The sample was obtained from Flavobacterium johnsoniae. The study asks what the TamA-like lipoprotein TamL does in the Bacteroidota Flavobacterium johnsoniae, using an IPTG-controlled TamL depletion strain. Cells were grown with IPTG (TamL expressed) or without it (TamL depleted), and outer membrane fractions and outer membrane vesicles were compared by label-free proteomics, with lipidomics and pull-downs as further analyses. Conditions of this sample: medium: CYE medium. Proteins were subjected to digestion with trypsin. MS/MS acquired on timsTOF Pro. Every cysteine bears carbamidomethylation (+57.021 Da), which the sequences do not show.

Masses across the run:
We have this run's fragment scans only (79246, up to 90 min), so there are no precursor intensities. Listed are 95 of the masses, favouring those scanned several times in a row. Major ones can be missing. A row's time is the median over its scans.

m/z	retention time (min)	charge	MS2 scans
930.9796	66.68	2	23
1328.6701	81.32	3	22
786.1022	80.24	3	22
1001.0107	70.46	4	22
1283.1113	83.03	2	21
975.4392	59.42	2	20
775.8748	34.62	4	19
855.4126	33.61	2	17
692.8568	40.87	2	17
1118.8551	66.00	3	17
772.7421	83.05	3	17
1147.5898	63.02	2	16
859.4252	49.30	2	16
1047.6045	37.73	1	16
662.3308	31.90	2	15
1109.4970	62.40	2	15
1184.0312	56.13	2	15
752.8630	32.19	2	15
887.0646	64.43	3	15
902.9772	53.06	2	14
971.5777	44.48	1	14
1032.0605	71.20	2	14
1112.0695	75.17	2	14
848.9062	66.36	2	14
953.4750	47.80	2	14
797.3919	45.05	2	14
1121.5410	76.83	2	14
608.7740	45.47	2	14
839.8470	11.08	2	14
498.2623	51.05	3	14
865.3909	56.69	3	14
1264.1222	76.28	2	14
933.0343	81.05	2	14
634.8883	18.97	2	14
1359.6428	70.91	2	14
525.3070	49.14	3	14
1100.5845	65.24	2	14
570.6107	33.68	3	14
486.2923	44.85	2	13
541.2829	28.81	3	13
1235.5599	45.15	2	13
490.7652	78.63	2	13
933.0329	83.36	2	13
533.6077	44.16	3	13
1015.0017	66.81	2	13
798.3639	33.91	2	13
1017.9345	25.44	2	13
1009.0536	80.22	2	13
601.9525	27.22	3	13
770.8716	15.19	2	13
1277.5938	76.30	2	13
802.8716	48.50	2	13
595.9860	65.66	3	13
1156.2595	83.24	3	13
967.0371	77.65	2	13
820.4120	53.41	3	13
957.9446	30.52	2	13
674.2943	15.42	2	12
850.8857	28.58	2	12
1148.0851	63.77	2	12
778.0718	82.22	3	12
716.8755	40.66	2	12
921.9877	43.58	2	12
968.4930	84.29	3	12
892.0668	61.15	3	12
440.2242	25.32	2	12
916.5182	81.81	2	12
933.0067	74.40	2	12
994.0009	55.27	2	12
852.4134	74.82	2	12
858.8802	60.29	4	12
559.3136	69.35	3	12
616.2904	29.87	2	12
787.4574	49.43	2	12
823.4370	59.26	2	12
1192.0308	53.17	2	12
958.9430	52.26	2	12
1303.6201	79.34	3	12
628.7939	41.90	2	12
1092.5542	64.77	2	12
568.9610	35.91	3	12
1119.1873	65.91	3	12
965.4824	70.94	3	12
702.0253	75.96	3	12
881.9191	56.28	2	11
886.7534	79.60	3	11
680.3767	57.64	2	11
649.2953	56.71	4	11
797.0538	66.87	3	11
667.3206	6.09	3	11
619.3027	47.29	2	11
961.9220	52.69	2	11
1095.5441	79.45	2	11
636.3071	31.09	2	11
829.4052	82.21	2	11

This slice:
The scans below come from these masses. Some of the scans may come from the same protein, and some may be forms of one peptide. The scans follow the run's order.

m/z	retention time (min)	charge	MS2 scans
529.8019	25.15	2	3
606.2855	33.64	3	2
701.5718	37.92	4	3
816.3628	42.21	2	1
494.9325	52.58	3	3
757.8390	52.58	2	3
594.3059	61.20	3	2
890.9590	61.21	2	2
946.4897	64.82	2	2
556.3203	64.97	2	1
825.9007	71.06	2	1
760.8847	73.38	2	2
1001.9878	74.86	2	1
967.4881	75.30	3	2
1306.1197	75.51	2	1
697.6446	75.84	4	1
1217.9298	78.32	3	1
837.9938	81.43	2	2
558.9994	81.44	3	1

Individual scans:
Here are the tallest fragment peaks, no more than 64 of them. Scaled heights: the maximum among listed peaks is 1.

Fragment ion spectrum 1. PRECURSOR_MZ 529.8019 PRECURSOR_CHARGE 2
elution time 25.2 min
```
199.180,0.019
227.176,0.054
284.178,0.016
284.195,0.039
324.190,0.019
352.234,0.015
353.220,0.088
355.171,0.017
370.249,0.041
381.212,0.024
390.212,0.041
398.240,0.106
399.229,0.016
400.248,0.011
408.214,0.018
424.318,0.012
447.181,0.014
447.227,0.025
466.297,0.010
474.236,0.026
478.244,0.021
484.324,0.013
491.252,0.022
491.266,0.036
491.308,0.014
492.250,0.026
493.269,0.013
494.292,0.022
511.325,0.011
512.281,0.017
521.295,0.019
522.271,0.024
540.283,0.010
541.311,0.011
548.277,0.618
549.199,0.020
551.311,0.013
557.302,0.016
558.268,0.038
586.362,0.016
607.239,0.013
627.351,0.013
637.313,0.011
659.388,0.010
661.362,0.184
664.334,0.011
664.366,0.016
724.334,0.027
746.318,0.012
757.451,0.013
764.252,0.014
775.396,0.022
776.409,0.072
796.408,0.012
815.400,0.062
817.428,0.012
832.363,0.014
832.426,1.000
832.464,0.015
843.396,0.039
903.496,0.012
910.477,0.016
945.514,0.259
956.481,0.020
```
Sequences that fit: {"IIGNIGTSQR": 0.99}
Protein: TonB-dependent receptor (Fjoh_4821, A5FAE6)
Marked peaks: 390.21 -> y3 +SQR, 491.25 -> y4 +T, 548.28 -> y5 +G, 661.36 -> y6 +I, 775.40 -> y7 +N, 832.43 -> y8 +G, 945.51 -> y9 +I, 227.18 -> b2 +II, 284.20 -> b3 +G, 398.24 -> b4 +N, 511.33 -> b5 +I, 474.24 -> y4-NH3, 815.40 -> y8-NH3, 381.21 -> b4-NH3, 494.29 -> b5-NH3, 551.31 -> b6-NH3, 199.18 -> a2, 521.30 -> precursor-NH3++

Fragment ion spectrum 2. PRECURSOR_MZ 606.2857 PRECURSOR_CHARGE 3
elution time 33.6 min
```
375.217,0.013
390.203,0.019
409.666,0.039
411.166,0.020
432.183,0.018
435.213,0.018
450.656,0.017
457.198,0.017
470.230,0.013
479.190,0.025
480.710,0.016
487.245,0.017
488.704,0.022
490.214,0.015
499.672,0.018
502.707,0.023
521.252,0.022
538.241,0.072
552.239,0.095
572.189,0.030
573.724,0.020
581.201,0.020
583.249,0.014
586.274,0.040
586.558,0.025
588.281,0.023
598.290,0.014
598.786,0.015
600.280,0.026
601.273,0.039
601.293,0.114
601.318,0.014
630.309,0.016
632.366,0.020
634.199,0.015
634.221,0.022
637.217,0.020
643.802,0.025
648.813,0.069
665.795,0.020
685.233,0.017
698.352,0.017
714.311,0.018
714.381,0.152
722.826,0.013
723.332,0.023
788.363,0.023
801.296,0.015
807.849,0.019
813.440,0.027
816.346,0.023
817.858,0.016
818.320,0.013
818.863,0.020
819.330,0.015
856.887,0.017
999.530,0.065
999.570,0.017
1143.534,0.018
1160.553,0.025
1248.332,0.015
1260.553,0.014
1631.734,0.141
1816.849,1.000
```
Sequences that fit: {"GKGYDHCWVLNNPEK": 0.99}
Protein: Aldose 1-epimerase (SAMN05444388_101827, A0A1M5HE80)
Marked peaks: 487.25 -> y4, 601.29 -> y5 +N, 714.38 -> y6 +L, 813.44 -> y7 +V, 999.53 -> y8 +W, 648.81 -> y10++ +HC, 1631.73 -> y13 +GYD, 818.32 -> b7, 409.67 -> b7++, 502.71 -> b8++ +W, 552.24 -> b9++ +V, 665.80 -> b11++ +LN, 722.83 -> b12++ +N, 470.23 -> y4-NH3, 807.85 -> y13-NH3++, 801.30 -> b7-NH3, 714.31 -> b12-NH3++, 600.28 -> precursor-H2O+++, 1816.85 -> precursor

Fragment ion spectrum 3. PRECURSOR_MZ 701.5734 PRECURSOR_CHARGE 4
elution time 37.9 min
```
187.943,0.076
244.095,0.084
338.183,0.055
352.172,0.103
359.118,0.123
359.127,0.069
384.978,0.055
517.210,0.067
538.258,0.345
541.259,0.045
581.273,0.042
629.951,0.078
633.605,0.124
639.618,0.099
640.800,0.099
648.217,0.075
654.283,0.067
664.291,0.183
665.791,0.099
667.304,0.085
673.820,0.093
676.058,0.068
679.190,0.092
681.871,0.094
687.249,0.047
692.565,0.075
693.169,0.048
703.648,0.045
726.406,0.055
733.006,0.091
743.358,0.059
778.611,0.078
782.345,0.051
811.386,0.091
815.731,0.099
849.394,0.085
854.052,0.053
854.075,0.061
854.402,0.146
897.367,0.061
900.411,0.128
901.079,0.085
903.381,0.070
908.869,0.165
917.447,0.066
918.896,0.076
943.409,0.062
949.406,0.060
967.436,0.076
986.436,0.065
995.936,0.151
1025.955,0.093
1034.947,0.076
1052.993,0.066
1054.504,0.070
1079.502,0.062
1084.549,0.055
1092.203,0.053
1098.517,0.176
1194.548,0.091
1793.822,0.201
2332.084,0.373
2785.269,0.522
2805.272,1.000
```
Sequences that fit: {"NEDIHSSNIGDHDRENVGIYAEYR": 0.90}
Protein: TonB-dependent receptor (Fjoh_4821, A5FAE6)
Marked peaks: 338.18 -> y2 +YR, 538.26 -> y4 +AE, 1084.55 -> y9, 811.39 -> y13++, 541.26 -> y13+++, 1793.82 -> y15 +GD, 1054.50 -> y18++ +SNI, 2332.08 -> y20 +HS, 815.73 -> y21+++ +I, 854.08 -> y22+++ +D, 640.80 -> y22++++, 244.10 -> b2 +NE, 359.12 -> b3 +D, 897.37 -> b8, 854.40 -> y7-NH3, 908.87 -> b16-NH3++, 986.44 -> b18-H2O++

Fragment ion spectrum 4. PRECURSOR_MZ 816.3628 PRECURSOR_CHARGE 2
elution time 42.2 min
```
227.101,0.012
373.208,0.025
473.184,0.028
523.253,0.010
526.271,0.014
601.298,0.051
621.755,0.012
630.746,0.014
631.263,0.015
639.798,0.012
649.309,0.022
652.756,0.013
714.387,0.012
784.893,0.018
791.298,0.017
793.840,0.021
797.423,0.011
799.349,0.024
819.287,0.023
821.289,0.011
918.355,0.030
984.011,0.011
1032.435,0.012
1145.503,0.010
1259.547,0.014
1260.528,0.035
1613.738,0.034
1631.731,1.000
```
Sequences that fit: {"GYDHCWVLNNPEK": 0.90}
Protein: Aldose 1-epimerase (SAMN05444388_101827, A0A1M5HE80)
Marked peaks: 373.21 -> y3 +PEK, 601.30 -> y5 +NN, 714.39 -> y6 +L, 473.18 -> b4, 819.29 -> b6 +CW, 918.36 -> b7 +V, 1145.50 -> b9 +LN, 1259.55 -> b10 +N, 639.80 -> y10-H2O++, 621.76 -> b10-NH3++, 791.30 -> a6

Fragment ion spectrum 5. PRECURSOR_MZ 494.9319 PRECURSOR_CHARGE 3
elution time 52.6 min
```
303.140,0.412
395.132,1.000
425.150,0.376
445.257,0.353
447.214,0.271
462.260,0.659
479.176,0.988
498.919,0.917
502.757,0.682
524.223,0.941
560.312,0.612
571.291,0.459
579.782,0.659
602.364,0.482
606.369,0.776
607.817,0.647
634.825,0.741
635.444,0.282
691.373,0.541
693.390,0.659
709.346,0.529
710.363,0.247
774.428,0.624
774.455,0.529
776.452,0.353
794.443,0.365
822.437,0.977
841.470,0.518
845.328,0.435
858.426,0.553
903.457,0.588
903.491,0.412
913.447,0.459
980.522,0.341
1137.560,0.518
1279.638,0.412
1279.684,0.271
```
Sequences that fit: {"TILDHELTLNADK": 0.99}
Protein: Aldose 1-epimerase (SAMN05444388_101827, A0A1M5HE80)
Marked peaks: 447.21 -> y4, 560.31 -> y5 +L, 774.43 -> y7 +LT, 903.49 -> y8 +E, 634.83 -> y11++ +LDH, 691.37 -> y12++ +I, 709.35 -> b6, 822.44 -> b7 +L, 1137.56 -> y10-H2O, 794.44 -> a7

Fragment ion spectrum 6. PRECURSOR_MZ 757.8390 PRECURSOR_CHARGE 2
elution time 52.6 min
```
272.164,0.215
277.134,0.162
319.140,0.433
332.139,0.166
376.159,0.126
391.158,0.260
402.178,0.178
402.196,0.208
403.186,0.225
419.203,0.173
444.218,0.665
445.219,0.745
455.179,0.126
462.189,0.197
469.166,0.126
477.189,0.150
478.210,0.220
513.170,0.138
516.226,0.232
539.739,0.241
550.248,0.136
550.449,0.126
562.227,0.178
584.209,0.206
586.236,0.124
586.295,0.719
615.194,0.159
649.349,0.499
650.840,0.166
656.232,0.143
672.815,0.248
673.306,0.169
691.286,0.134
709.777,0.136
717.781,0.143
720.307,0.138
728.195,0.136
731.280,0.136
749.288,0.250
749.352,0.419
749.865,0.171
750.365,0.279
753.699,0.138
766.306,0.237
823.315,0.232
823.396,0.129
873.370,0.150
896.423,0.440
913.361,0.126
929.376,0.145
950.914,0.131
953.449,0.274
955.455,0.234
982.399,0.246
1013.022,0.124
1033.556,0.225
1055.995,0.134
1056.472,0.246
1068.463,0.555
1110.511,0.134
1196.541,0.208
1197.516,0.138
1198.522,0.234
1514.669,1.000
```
Sequences that fit: {"NGFGAN[Deamidated]GFYAAPGDR": 0.99}
Protein: TonB-dependent receptor (Fjoh_4821, A5FAE6)
Marked peaks: 444.22 -> y4, 586.30 -> y6 +AA, 749.35 -> y7 +Y, 896.42 -> y8 +F, 953.45 -> y9 +G, 1068.46 -> y10 +N[Deamidated], 1196.54 -> y12 +GA, 319.14 -> b3 +NGF, 376.16 -> b4 +G, 562.23 -> b6 +AN[Deamidated], 766.31 -> b8 +GF, 929.38 -> b9 +Y, 749.29 -> b8-NH3, 982.40 -> b10-H2O, 1514.67 -> precursor, 391.16 -> int. FGAN[Deamidated]

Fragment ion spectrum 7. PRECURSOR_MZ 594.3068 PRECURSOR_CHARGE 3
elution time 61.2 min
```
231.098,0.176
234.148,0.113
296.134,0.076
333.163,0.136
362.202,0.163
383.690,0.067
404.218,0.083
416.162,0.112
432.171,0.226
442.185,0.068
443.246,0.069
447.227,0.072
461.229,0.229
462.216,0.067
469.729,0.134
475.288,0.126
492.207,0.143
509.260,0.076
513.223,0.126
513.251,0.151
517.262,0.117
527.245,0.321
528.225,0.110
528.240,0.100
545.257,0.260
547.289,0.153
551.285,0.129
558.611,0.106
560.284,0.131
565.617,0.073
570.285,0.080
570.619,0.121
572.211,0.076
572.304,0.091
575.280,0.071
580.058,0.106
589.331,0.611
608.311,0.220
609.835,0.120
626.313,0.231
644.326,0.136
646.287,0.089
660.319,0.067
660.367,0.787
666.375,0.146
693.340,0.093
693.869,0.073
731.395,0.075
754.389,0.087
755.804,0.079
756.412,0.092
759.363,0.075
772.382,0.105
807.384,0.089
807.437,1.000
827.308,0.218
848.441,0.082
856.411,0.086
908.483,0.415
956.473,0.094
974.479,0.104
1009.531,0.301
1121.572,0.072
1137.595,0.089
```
Sequences that fit: {"NSTEIVQTTFANIQSK": 0.99}
Protein: TonB-dependent receptor (Fjoh_4821, A5FAE6)
Marked peaks: 234.15 -> y2 +SK, 362.20 -> y3 +Q, 475.29 -> y4 +I, 589.33 -> y5 +N, 660.37 -> y6 +A, 807.44 -> y7 +F, 404.22 -> y7++, 908.48 -> y8 +T, 1009.53 -> y9 +T, 1137.60 -> y10 +Q, 432.17 -> b4, 545.26 -> b5 +I, 644.33 -> b6 +V, 772.38 -> b7 +Q, 974.48 -> b9 +TT, 572.30 -> y5-NH3, 666.38 -> y12-H2O++, 527.25 -> b5-H2O, 528.23 -> b5-NH3, 626.31 -> b6-H2O, 856.41 -> b8-NH3, 956.47 -> b9-H2O, 517.26 -> a5, 231.10 -> int. TE

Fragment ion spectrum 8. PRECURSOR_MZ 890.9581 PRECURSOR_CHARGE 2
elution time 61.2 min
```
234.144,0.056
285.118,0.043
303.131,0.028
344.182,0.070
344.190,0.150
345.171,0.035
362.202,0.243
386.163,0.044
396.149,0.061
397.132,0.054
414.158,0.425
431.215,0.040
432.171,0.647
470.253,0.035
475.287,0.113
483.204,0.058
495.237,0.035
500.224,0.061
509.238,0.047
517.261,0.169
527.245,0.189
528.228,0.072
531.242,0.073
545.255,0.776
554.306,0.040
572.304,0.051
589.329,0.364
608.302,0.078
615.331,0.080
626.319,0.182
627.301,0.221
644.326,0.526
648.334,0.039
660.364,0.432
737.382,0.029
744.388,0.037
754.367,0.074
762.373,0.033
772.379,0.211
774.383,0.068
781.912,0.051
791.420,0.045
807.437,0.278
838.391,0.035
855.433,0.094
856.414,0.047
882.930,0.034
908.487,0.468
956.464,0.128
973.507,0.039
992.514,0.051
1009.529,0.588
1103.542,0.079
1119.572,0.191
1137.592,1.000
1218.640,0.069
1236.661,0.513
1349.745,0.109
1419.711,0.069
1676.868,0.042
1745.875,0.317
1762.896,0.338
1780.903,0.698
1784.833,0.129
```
The same neutral mass as scan 7, in a different charge state and at about the same time. Recurring here: that scan's y3, y4, y5, y6, y7, y8, y9 and y10.
Sequences that fit: {"NSTEIVQTTFANIQSK": 0.99}
Protein: TonB-dependent receptor (Fjoh_4821, A5FAE6)
Marked peaks: 234.14 -> y2 +SK, 362.20 -> y3 +Q, 475.29 -> y4 +I, 589.33 -> y5 +N, 660.36 -> y6 +A, 807.44 -> y7 +F, 908.49 -> y8 +T, 1009.53 -> y9 +T, 1137.59 -> y10 +Q, 1236.66 -> y11 +V, 1349.75 -> y12 +I, 303.13 -> b3 +NST, 432.17 -> b4 +E, 545.26 -> b5 +I, 644.33 -> b6 +V, 772.38 -> b7 +Q, 1419.71 -> b13, 344.19 -> y3-H2O, 345.17 -> y3-NH3, 572.30 -> y5-NH3, 992.51 -> y9-NH3, 1119.57 -> y10-H2O, 1218.64 -> y11-H2O, 781.91 -> y14-NH3++, 285.12 -> b3-H2O, 414.16 -> b4-H2O, 527.25 -> b5-H2O, 528.23 -> b5-NH3, 626.32 -> b6-H2O, 627.30 -> b6-NH3, 754.37 -> b7-H2O, 855.43 -> b8-H2O, 856.41 -> b8-NH3, 956.46 -> b9-H2O, 1103.54 -> b10-H2O, 517.26 -> a5, 744.39 -> a7, 1780.90 -> precursor, 344.18 -> int. TEI, 431.22 -> int. STEI

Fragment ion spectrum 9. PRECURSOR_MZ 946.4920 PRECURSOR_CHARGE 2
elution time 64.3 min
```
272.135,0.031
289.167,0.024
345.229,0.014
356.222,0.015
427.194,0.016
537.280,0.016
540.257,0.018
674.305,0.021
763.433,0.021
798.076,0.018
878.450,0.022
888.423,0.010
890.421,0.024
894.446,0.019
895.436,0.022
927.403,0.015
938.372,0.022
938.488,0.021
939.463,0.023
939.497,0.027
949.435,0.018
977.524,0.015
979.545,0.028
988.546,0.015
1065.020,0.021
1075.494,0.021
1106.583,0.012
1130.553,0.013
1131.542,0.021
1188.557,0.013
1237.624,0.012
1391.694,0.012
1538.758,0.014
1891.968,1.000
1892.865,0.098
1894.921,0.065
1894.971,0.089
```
Sequences that fit: {"LKNQNGMEVDIITFGGR": 0.90}
Protein: Aldose 1-epimerase (SAMN05444388_101827, A0A1M5HE80)
Marked peaks: 289.17 -> y3 +GGR, 537.28 -> y5 +TF, 763.43 -> y7 +II, 977.52 -> y9 +VD, 1106.58 -> y10 +E, 1237.62 -> y11 +M, 272.14 -> y3-NH3, 1891.97 -> precursor

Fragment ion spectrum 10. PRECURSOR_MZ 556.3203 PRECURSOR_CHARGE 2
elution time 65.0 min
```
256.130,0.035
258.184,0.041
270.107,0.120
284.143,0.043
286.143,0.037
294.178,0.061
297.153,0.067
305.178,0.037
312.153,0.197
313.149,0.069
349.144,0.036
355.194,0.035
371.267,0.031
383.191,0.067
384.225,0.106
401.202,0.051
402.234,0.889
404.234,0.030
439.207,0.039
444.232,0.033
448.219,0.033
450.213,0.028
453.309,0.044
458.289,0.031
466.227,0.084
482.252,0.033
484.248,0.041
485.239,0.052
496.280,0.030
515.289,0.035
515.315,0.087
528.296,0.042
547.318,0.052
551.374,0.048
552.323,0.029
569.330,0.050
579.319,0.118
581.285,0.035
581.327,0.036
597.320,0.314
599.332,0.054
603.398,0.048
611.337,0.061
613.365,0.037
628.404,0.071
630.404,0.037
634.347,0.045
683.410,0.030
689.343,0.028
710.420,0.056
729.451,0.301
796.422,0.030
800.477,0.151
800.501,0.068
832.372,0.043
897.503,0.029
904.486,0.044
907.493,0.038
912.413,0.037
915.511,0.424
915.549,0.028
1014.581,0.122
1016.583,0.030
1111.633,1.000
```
Sequences that fit: {"PVDATLIPTGK": 0.99}
Protein: Aldose 1-epimerase (SAMN05444388_101827, A0A1M5HE80)
Marked peaks: 305.18 -> y3 +TGK, 402.23 -> y4 +P, 515.32 -> y5 +I, 628.40 -> y6 +L, 729.45 -> y7 +T, 800.48 -> y8 +A, 915.51 -> y9 +D, 1014.58 -> y10 +V, 312.15 -> b3 +PVD, 383.19 -> b4 +A, 484.25 -> b5 +T, 597.32 -> b6 +L, 710.42 -> b7 +I, 384.23 -> y4-H2O, 897.50 -> y9-H2O, 466.23 -> b5-H2O, 579.32 -> b6-H2O, 355.19 -> a4, 569.33 -> a6, 547.32 -> precursor-H2O++, 1111.63 -> precursor, 256.13 -> int. PTG, 401.20 -> int. DATL

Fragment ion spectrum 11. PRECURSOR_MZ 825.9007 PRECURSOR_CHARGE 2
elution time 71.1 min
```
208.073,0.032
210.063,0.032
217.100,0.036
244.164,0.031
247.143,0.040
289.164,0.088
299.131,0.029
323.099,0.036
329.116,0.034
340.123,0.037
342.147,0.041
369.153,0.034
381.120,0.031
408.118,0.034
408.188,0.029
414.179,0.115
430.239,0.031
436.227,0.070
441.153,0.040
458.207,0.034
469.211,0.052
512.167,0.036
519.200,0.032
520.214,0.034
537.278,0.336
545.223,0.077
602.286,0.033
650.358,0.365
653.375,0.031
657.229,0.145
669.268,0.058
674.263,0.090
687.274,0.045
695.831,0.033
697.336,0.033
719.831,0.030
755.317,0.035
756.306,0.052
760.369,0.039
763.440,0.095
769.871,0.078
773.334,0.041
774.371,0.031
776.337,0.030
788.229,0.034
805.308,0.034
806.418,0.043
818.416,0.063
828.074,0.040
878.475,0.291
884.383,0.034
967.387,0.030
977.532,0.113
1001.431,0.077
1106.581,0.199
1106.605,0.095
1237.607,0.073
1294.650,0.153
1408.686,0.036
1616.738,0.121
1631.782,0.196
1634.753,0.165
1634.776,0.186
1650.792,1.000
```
Relative to scan 9, the neutral mass is about 241.18 Da lighter. Shared peaks include scan 9's y3, y5, y7, y9, y10 and y11.
Sequences that fit: {"NQNGMEVDIITFGGR": 0.99}
Protein: Aldose 1-epimerase (SAMN05444388_101827, A0A1M5HE80)
Marked peaks: 289.16 -> y3 +GGR, 436.23 -> y4 +F, 537.28 -> y5 +T, 650.36 -> y6 +I, 763.44 -> y7 +I, 878.48 -> y8 +D, 977.53 -> y9 +V, 1106.58 -> y10 +E, 1237.61 -> y11 +M, 1294.65 -> y12 +G, 1408.69 -> y13 +N, 414.18 -> b4, 545.22 -> b5 +M, 674.26 -> b6 +E, 773.33 -> b7 +V, 1001.43 -> b9 +DI, 695.83 -> y13-H2O++, 760.37 -> y14-NH3++, 340.12 -> b3-NH3, 657.23 -> b6-NH3, 755.32 -> b7-H2O, 756.31 -> b7-NH3, 1650.79 -> precursor

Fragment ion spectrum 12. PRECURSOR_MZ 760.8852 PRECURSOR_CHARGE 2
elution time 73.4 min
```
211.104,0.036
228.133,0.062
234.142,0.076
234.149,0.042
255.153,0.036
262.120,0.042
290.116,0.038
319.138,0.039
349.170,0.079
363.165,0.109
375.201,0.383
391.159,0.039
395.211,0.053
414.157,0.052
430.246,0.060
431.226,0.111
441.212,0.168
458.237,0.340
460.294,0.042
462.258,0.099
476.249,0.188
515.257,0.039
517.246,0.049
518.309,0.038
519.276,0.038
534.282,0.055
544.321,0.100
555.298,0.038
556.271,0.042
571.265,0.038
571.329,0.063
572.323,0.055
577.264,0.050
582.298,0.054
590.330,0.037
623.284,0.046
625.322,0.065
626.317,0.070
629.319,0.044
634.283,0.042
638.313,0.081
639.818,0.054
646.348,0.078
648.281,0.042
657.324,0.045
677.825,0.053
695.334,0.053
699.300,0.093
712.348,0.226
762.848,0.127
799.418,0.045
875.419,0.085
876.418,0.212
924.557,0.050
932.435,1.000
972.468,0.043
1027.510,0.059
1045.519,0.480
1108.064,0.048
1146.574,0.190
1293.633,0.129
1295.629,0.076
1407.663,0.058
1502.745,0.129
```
Sequences that fit: {"LNFTLGYSYLDSK": 0.99}
Protein: TonB-dependent receptor (Fjoh_4821, A5FAE6)
Marked peaks: 234.14 -> y2 +SK, 349.17 -> y3 +D, 462.26 -> y4 +L, 625.32 -> y5 +Y, 712.35 -> y6 +S, 875.42 -> y7 +Y, 932.44 -> y8 +G, 1045.52 -> y9 +L, 1146.57 -> y10 +T, 1293.63 -> y11 +F, 1407.66 -> y12 +N, 228.13 -> b2 +LN, 375.20 -> b3 +F, 476.25 -> b4 +T, 646.35 -> b6 +LG, 695.33 -> y6-NH3, 1027.51 -> y9-H2O, 638.31 -> y11-H2O++, 211.10 -> b2-NH3, 458.24 -> b4-H2O, 571.33 -> b5-H2O, 629.32 -> b6-NH3, 262.12 -> int. NF, 363.17 -> int. NFT

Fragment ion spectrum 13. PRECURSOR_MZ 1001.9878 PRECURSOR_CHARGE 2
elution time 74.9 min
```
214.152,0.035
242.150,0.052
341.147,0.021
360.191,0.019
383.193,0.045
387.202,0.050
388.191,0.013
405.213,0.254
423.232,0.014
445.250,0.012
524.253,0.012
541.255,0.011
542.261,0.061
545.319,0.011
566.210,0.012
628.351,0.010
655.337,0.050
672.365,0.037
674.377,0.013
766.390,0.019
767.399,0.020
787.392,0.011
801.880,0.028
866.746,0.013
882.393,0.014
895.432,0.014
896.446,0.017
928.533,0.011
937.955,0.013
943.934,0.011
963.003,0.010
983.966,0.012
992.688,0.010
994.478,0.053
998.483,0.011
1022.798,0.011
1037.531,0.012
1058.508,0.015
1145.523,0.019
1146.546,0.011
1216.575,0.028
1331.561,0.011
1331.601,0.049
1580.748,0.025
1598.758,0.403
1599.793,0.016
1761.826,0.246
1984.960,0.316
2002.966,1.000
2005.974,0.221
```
Sequences that fit: {"QIYPGIDASYELTEEFK": 0.99}
Protein: TonB-dependent receptor (Fjoh_4821, A5FAE6)
Marked peaks: 423.23 -> y3 +EFK, 766.39 -> y6 +LTE, 895.43 -> y7 +E, 1058.51 -> y8 +Y, 1145.52 -> y9 +S, 1216.58 -> y10 +A, 1331.60 -> y11 +D, 1598.76 -> y14 +PGI, 1761.83 -> y15 +Y, 937.96 -> y16++ +I, 242.15 -> b2 +QI, 405.21 -> b3 +Y, 672.37 -> b6 +PGI, 787.39 -> b7 +D, 1580.75 -> b14, 387.20 -> b3-H2O, 388.19 -> b3-NH3, 542.26 -> b5-NH3, 655.34 -> b6-NH3, 214.15 -> a2, 2002.97 -> precursor, 383.19 -> int. PGID

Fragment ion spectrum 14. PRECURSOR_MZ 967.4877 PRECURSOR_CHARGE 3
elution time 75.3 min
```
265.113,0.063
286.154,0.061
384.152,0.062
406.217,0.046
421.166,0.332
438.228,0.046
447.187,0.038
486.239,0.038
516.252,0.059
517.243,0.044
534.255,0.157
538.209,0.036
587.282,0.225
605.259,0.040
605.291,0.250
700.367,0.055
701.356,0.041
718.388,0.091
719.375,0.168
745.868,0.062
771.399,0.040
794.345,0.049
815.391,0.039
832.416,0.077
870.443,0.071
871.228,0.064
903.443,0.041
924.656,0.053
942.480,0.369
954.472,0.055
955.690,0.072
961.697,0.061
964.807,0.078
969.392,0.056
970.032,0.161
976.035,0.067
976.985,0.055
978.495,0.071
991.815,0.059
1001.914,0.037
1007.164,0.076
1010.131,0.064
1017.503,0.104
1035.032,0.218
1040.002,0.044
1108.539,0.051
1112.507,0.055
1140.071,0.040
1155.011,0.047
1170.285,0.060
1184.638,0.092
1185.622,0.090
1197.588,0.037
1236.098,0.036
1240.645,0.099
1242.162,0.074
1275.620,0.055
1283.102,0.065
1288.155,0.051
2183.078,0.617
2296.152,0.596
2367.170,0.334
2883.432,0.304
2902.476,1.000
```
Sequences that fit: {"EYQLAINNAPNALHGGPQGYFNVVWK": 0.60}
Protein: Aldose 1-epimerase (SAMN05444388_101827, A0A1M5HE80), if the peptide is right
Marked peaks: 942.48 -> y17++, 1035.03 -> y19++ +NA, 2183.08 -> y20 +N, 2296.15 -> y21 +I, 2367.17 -> y22 +A, 1240.65 -> y23++ +L, 421.17 -> b3 +EYQ, 534.26 -> b4 +L, 605.29 -> b5 +A, 832.42 -> b7 +IN, 1017.50 -> b9 +NA, 1140.07 -> y21-NH3++, 516.25 -> b4-H2O, 587.28 -> b5-H2O, 700.37 -> b6-H2O, 701.36 -> b6-NH3, 815.39 -> b7-NH3, 1275.62 -> b24-H2O++, 286.15 -> int. VW

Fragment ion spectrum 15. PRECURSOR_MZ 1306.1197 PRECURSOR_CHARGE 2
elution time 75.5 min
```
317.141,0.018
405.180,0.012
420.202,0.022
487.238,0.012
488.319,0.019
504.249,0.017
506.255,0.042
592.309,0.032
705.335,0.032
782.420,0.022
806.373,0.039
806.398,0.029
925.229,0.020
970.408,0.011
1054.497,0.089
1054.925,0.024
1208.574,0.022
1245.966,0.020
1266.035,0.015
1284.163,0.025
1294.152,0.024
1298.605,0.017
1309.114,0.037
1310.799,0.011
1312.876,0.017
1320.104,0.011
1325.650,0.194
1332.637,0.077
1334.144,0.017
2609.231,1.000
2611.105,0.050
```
Sequences that fit: {"MTTAVPWQSQNYGDLITN[Deamidated]GINMR": 0.55}
Protein: TonB-dependent receptor (Fjoh_4821, A5FAE6), if the peptide is right
Marked peaks: 420.20 -> y3 +NMR, 705.34 -> y6 +N[Deamidated]GI, 1054.50 -> y18++, 405.18 -> b4, 504.25 -> b5 +V

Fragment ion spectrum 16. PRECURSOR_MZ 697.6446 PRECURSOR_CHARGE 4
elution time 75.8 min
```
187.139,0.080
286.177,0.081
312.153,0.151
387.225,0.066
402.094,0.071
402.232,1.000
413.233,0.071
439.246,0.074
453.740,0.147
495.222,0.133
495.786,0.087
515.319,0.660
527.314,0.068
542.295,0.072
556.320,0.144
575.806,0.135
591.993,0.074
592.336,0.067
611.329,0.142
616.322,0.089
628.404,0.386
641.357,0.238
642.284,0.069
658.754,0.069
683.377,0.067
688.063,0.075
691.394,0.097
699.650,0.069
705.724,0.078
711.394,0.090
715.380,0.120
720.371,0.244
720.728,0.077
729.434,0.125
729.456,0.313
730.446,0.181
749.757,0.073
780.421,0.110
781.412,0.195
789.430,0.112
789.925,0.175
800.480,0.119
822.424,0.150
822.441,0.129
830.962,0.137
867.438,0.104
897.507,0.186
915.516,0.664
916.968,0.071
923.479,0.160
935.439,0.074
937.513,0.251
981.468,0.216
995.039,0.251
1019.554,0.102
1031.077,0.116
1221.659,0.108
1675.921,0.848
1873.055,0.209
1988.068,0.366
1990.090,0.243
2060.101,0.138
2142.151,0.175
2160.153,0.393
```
Compared with scan 10, the neutral mass is about 1675.92 Da heavier. Recurring here: that scan's y4, y5, y6, y7, y8 and y9. Moved by the same mass: that scan's b3 to 1988.07 (b18 here), b5 to 2160.15 (b20 here).
Sequences that fit: {"TILDHELTLNADKIVPVDATLIPTGK": 0.99}
Protein: Aldose 1-epimerase (SAMN05444388_101827, A0A1M5HE80)
Marked peaks: 402.23 -> y4, 515.32 -> y5 +I, 628.40 -> y6 +L, 729.46 -> y7 +T, 800.48 -> y8 +A, 915.52 -> y9 +D, 556.32 -> y11++ +PV, 822.44 -> b7, 923.48 -> b8 +T, 575.81 -> b10++ +LN, 1221.66 -> b11 +A, 611.33 -> b11++, 789.43 -> b14++ +DKI, 591.99 -> b16+++ +VP, 1873.06 -> b17 +V, 1988.07 -> b18 +D, 2160.15 -> b20 +AT, 720.73 -> b20+++, 897.51 -> y9-H2O, 780.42 -> b14-H2O++, 2142.15 -> b20-H2O, 286.18 -> int. ATL, 312.15 -> int. PVD, 495.22 -> int. LDHE, 789.93 -> b14++ iso1

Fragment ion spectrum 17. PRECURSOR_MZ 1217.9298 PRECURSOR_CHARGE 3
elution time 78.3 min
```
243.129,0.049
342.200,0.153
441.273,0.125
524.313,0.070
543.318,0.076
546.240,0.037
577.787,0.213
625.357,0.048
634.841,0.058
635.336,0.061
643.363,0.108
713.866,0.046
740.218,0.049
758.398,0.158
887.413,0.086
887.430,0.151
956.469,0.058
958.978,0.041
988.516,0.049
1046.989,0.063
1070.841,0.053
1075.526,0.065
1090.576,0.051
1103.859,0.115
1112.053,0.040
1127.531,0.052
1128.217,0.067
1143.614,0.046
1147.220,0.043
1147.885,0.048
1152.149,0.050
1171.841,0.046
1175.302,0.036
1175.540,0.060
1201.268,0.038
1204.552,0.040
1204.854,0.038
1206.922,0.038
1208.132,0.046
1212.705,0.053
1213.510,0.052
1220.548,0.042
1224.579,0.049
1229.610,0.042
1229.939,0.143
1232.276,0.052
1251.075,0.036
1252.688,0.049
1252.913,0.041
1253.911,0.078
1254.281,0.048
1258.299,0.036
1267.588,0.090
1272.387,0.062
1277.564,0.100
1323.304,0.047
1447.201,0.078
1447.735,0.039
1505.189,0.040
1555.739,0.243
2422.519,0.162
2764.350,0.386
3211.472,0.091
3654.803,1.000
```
Sequences that fit: {"VLEVTTDEPGIQFYSGNFLDGTLPTPNGGTFAHR with an M+1 precursor": 0.50}
Protein: Aldose 1-epimerase (SAMN05444388_101827, A0A1M5HE80), if the peptide is right
Marked peaks: 956.47 -> y9, 577.79 -> y11++ +PT, 2764.35 -> y26, 1447.20 -> y27++ +E, 1103.86 -> y31+++, 342.20 -> b3 +VLE, 441.27 -> b4 +V, 643.36 -> b6 +TT, 758.40 -> b7 +D, 887.43 -> b8 +E, 524.31 -> b5-H2O, 625.36 -> b6-H2O

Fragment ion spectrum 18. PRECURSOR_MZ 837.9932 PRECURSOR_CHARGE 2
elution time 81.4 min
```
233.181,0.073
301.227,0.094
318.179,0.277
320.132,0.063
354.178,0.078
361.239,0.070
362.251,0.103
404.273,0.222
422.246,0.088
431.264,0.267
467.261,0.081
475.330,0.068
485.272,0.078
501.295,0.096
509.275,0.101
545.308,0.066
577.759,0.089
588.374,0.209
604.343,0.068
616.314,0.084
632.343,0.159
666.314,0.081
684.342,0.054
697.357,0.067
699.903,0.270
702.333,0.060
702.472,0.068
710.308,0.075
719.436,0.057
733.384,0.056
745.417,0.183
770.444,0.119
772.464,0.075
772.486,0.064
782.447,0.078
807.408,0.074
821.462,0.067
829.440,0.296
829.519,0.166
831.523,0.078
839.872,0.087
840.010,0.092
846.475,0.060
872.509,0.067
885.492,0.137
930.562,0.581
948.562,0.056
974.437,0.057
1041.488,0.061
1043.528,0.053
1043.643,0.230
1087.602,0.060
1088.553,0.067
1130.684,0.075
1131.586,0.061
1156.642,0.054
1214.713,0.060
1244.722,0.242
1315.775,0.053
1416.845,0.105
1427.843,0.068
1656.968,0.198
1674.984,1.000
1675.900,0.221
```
Sequences that fit: {"IFGINSLTGAINIITK": 0.99}
Protein: TonB-dependent receptor (Fjoh_4821, A5FAE6)
Marked peaks: 361.24 -> y3 +ITK, 588.37 -> y5 +NI, 772.49 -> y7 +AI, 829.52 -> y8 +G, 930.56 -> y9 +T, 1043.64 -> y10 +L, 1130.68 -> y11 +S, 1244.72 -> y12 +N, 318.18 -> b3 +IFG, 431.26 -> b4 +I, 545.31 -> b5 +N, 632.34 -> b6 +S, 745.42 -> b7 +L, 846.48 -> b8 +T, 1087.60 -> b11 +GAI, 1427.84 -> b14 +NII, 829.44 -> b8-NH3, 885.49 -> b9-H2O, 604.34 -> a6, 1674.98 -> precursor

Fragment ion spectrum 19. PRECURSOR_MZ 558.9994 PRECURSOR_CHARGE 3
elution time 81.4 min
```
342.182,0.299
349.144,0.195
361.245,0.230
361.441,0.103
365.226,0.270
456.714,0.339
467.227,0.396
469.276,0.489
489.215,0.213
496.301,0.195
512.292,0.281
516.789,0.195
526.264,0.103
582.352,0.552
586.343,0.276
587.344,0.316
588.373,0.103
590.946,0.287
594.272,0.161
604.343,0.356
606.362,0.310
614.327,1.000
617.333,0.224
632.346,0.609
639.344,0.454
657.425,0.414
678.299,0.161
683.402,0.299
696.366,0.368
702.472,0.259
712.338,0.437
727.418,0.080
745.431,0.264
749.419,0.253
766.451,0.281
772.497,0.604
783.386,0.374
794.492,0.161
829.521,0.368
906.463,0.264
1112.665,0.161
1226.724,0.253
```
Same neutral mass as scan 18, in a different charge state and at about the same time. The peaks in common include scan 18's b6, b7, y3, y5, y7 and y8.
Sequences that fit: {"IFGINSLTGAINIITK": 0.90}
Protein: TonB-dependent receptor (Fjoh_4821, A5FAE6)
Marked peaks: 361.25 -> y3 +ITK, 588.37 -> y5 +NI, 772.50 -> y7 +AI, 829.52 -> y8 +G, 632.35 -> b6, 745.43 -> b7 +L, 1112.67 -> y11-H2O, 1226.72 -> y12-H2O, 614.33 -> b6-H2O, 727.42 -> b7-H2O

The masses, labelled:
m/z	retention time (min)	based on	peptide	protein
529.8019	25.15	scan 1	IIGNIGTSQR	TonB-dependent receptor (A5FAE6)
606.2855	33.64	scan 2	GKGYDHCWVLNNPEK	Aldose 1-epimerase (A0A1M5HE80)
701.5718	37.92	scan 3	NEDIHSSNIGDHDRENVGIYAEYR	TonB-dependent receptor (A5FAE6)
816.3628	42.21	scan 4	GYDHCWVLNNPEK	Aldose 1-epimerase (A0A1M5HE80)
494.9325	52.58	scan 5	TILDHELTLNADK	Aldose 1-epimerase (A0A1M5HE80)
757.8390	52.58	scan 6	NGFGAN[Deamidated]GFYAAPGDR	TonB-dependent receptor (A5FAE6)
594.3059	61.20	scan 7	NSTEIVQTTFANIQSK	TonB-dependent receptor (A5FAE6)
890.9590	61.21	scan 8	NSTEIVQTTFANIQSK	TonB-dependent receptor (A5FAE6)
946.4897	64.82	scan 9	LKNQNGMEVDIITFGGR	Aldose 1-epimerase (A0A1M5HE80)
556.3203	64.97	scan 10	PVDATLIPTGK	Aldose 1-epimerase (A0A1M5HE80)
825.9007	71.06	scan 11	NQNGMEVDIITFGGR	Aldose 1-epimerase (A0A1M5HE80)
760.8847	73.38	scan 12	LNFTLGYSYLDSK	TonB-dependent receptor (A5FAE6)
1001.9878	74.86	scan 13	QIYPGIDASYELTEEFK	TonB-dependent receptor (A5FAE6)
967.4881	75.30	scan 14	EYQLAINNAPNALHGGPQGYFNVVWK (uncertain)	Aldose 1-epimerase (A0A1M5HE80), if the peptide is right
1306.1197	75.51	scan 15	MTTAVPWQSQNYGDLITN[Deamidated]GINMR (uncertain)	TonB-dependent receptor (A5FAE6), if the peptide is right
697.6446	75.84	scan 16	TILDHELTLNADKIVPVDATLIPTGK	Aldose 1-epimerase (A0A1M5HE80)
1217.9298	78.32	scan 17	VLEVTTDEPGIQFYSGNFLDGTLPTPNGGTFAHR with an M+1 precursor (uncertain)	Aldose 1-epimerase (A0A1M5HE80), if the peptide is right
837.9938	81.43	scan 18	IFGINSLTGAINIITK	TonB-dependent receptor (A5FAE6)
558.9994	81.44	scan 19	IFGINSLTGAINIITK	TonB-dependent receptor (A5FAE6)

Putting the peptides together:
- Scans 1, 3, 6, 7, 8, 12, 13, 18 and 19: 7 peptides of TonB-dependent receptor (Fjoh_4821, A5FAE6). These scans cover residues 140-155, 247-277, 342-365, 389-415 and 510-522 of its 621 residues. Scan 15 may belong here too.
- Scans 2, 4, 5, 9, 10, 11 and 16: 7 peptides of Aldose 1-epimerase (SAMN05444388_101827, A0A1M5HE80). These scans cover residues 61-77, 231-256 and 287-301 of its 392 residues. Scans 14 and 17 may belong here too.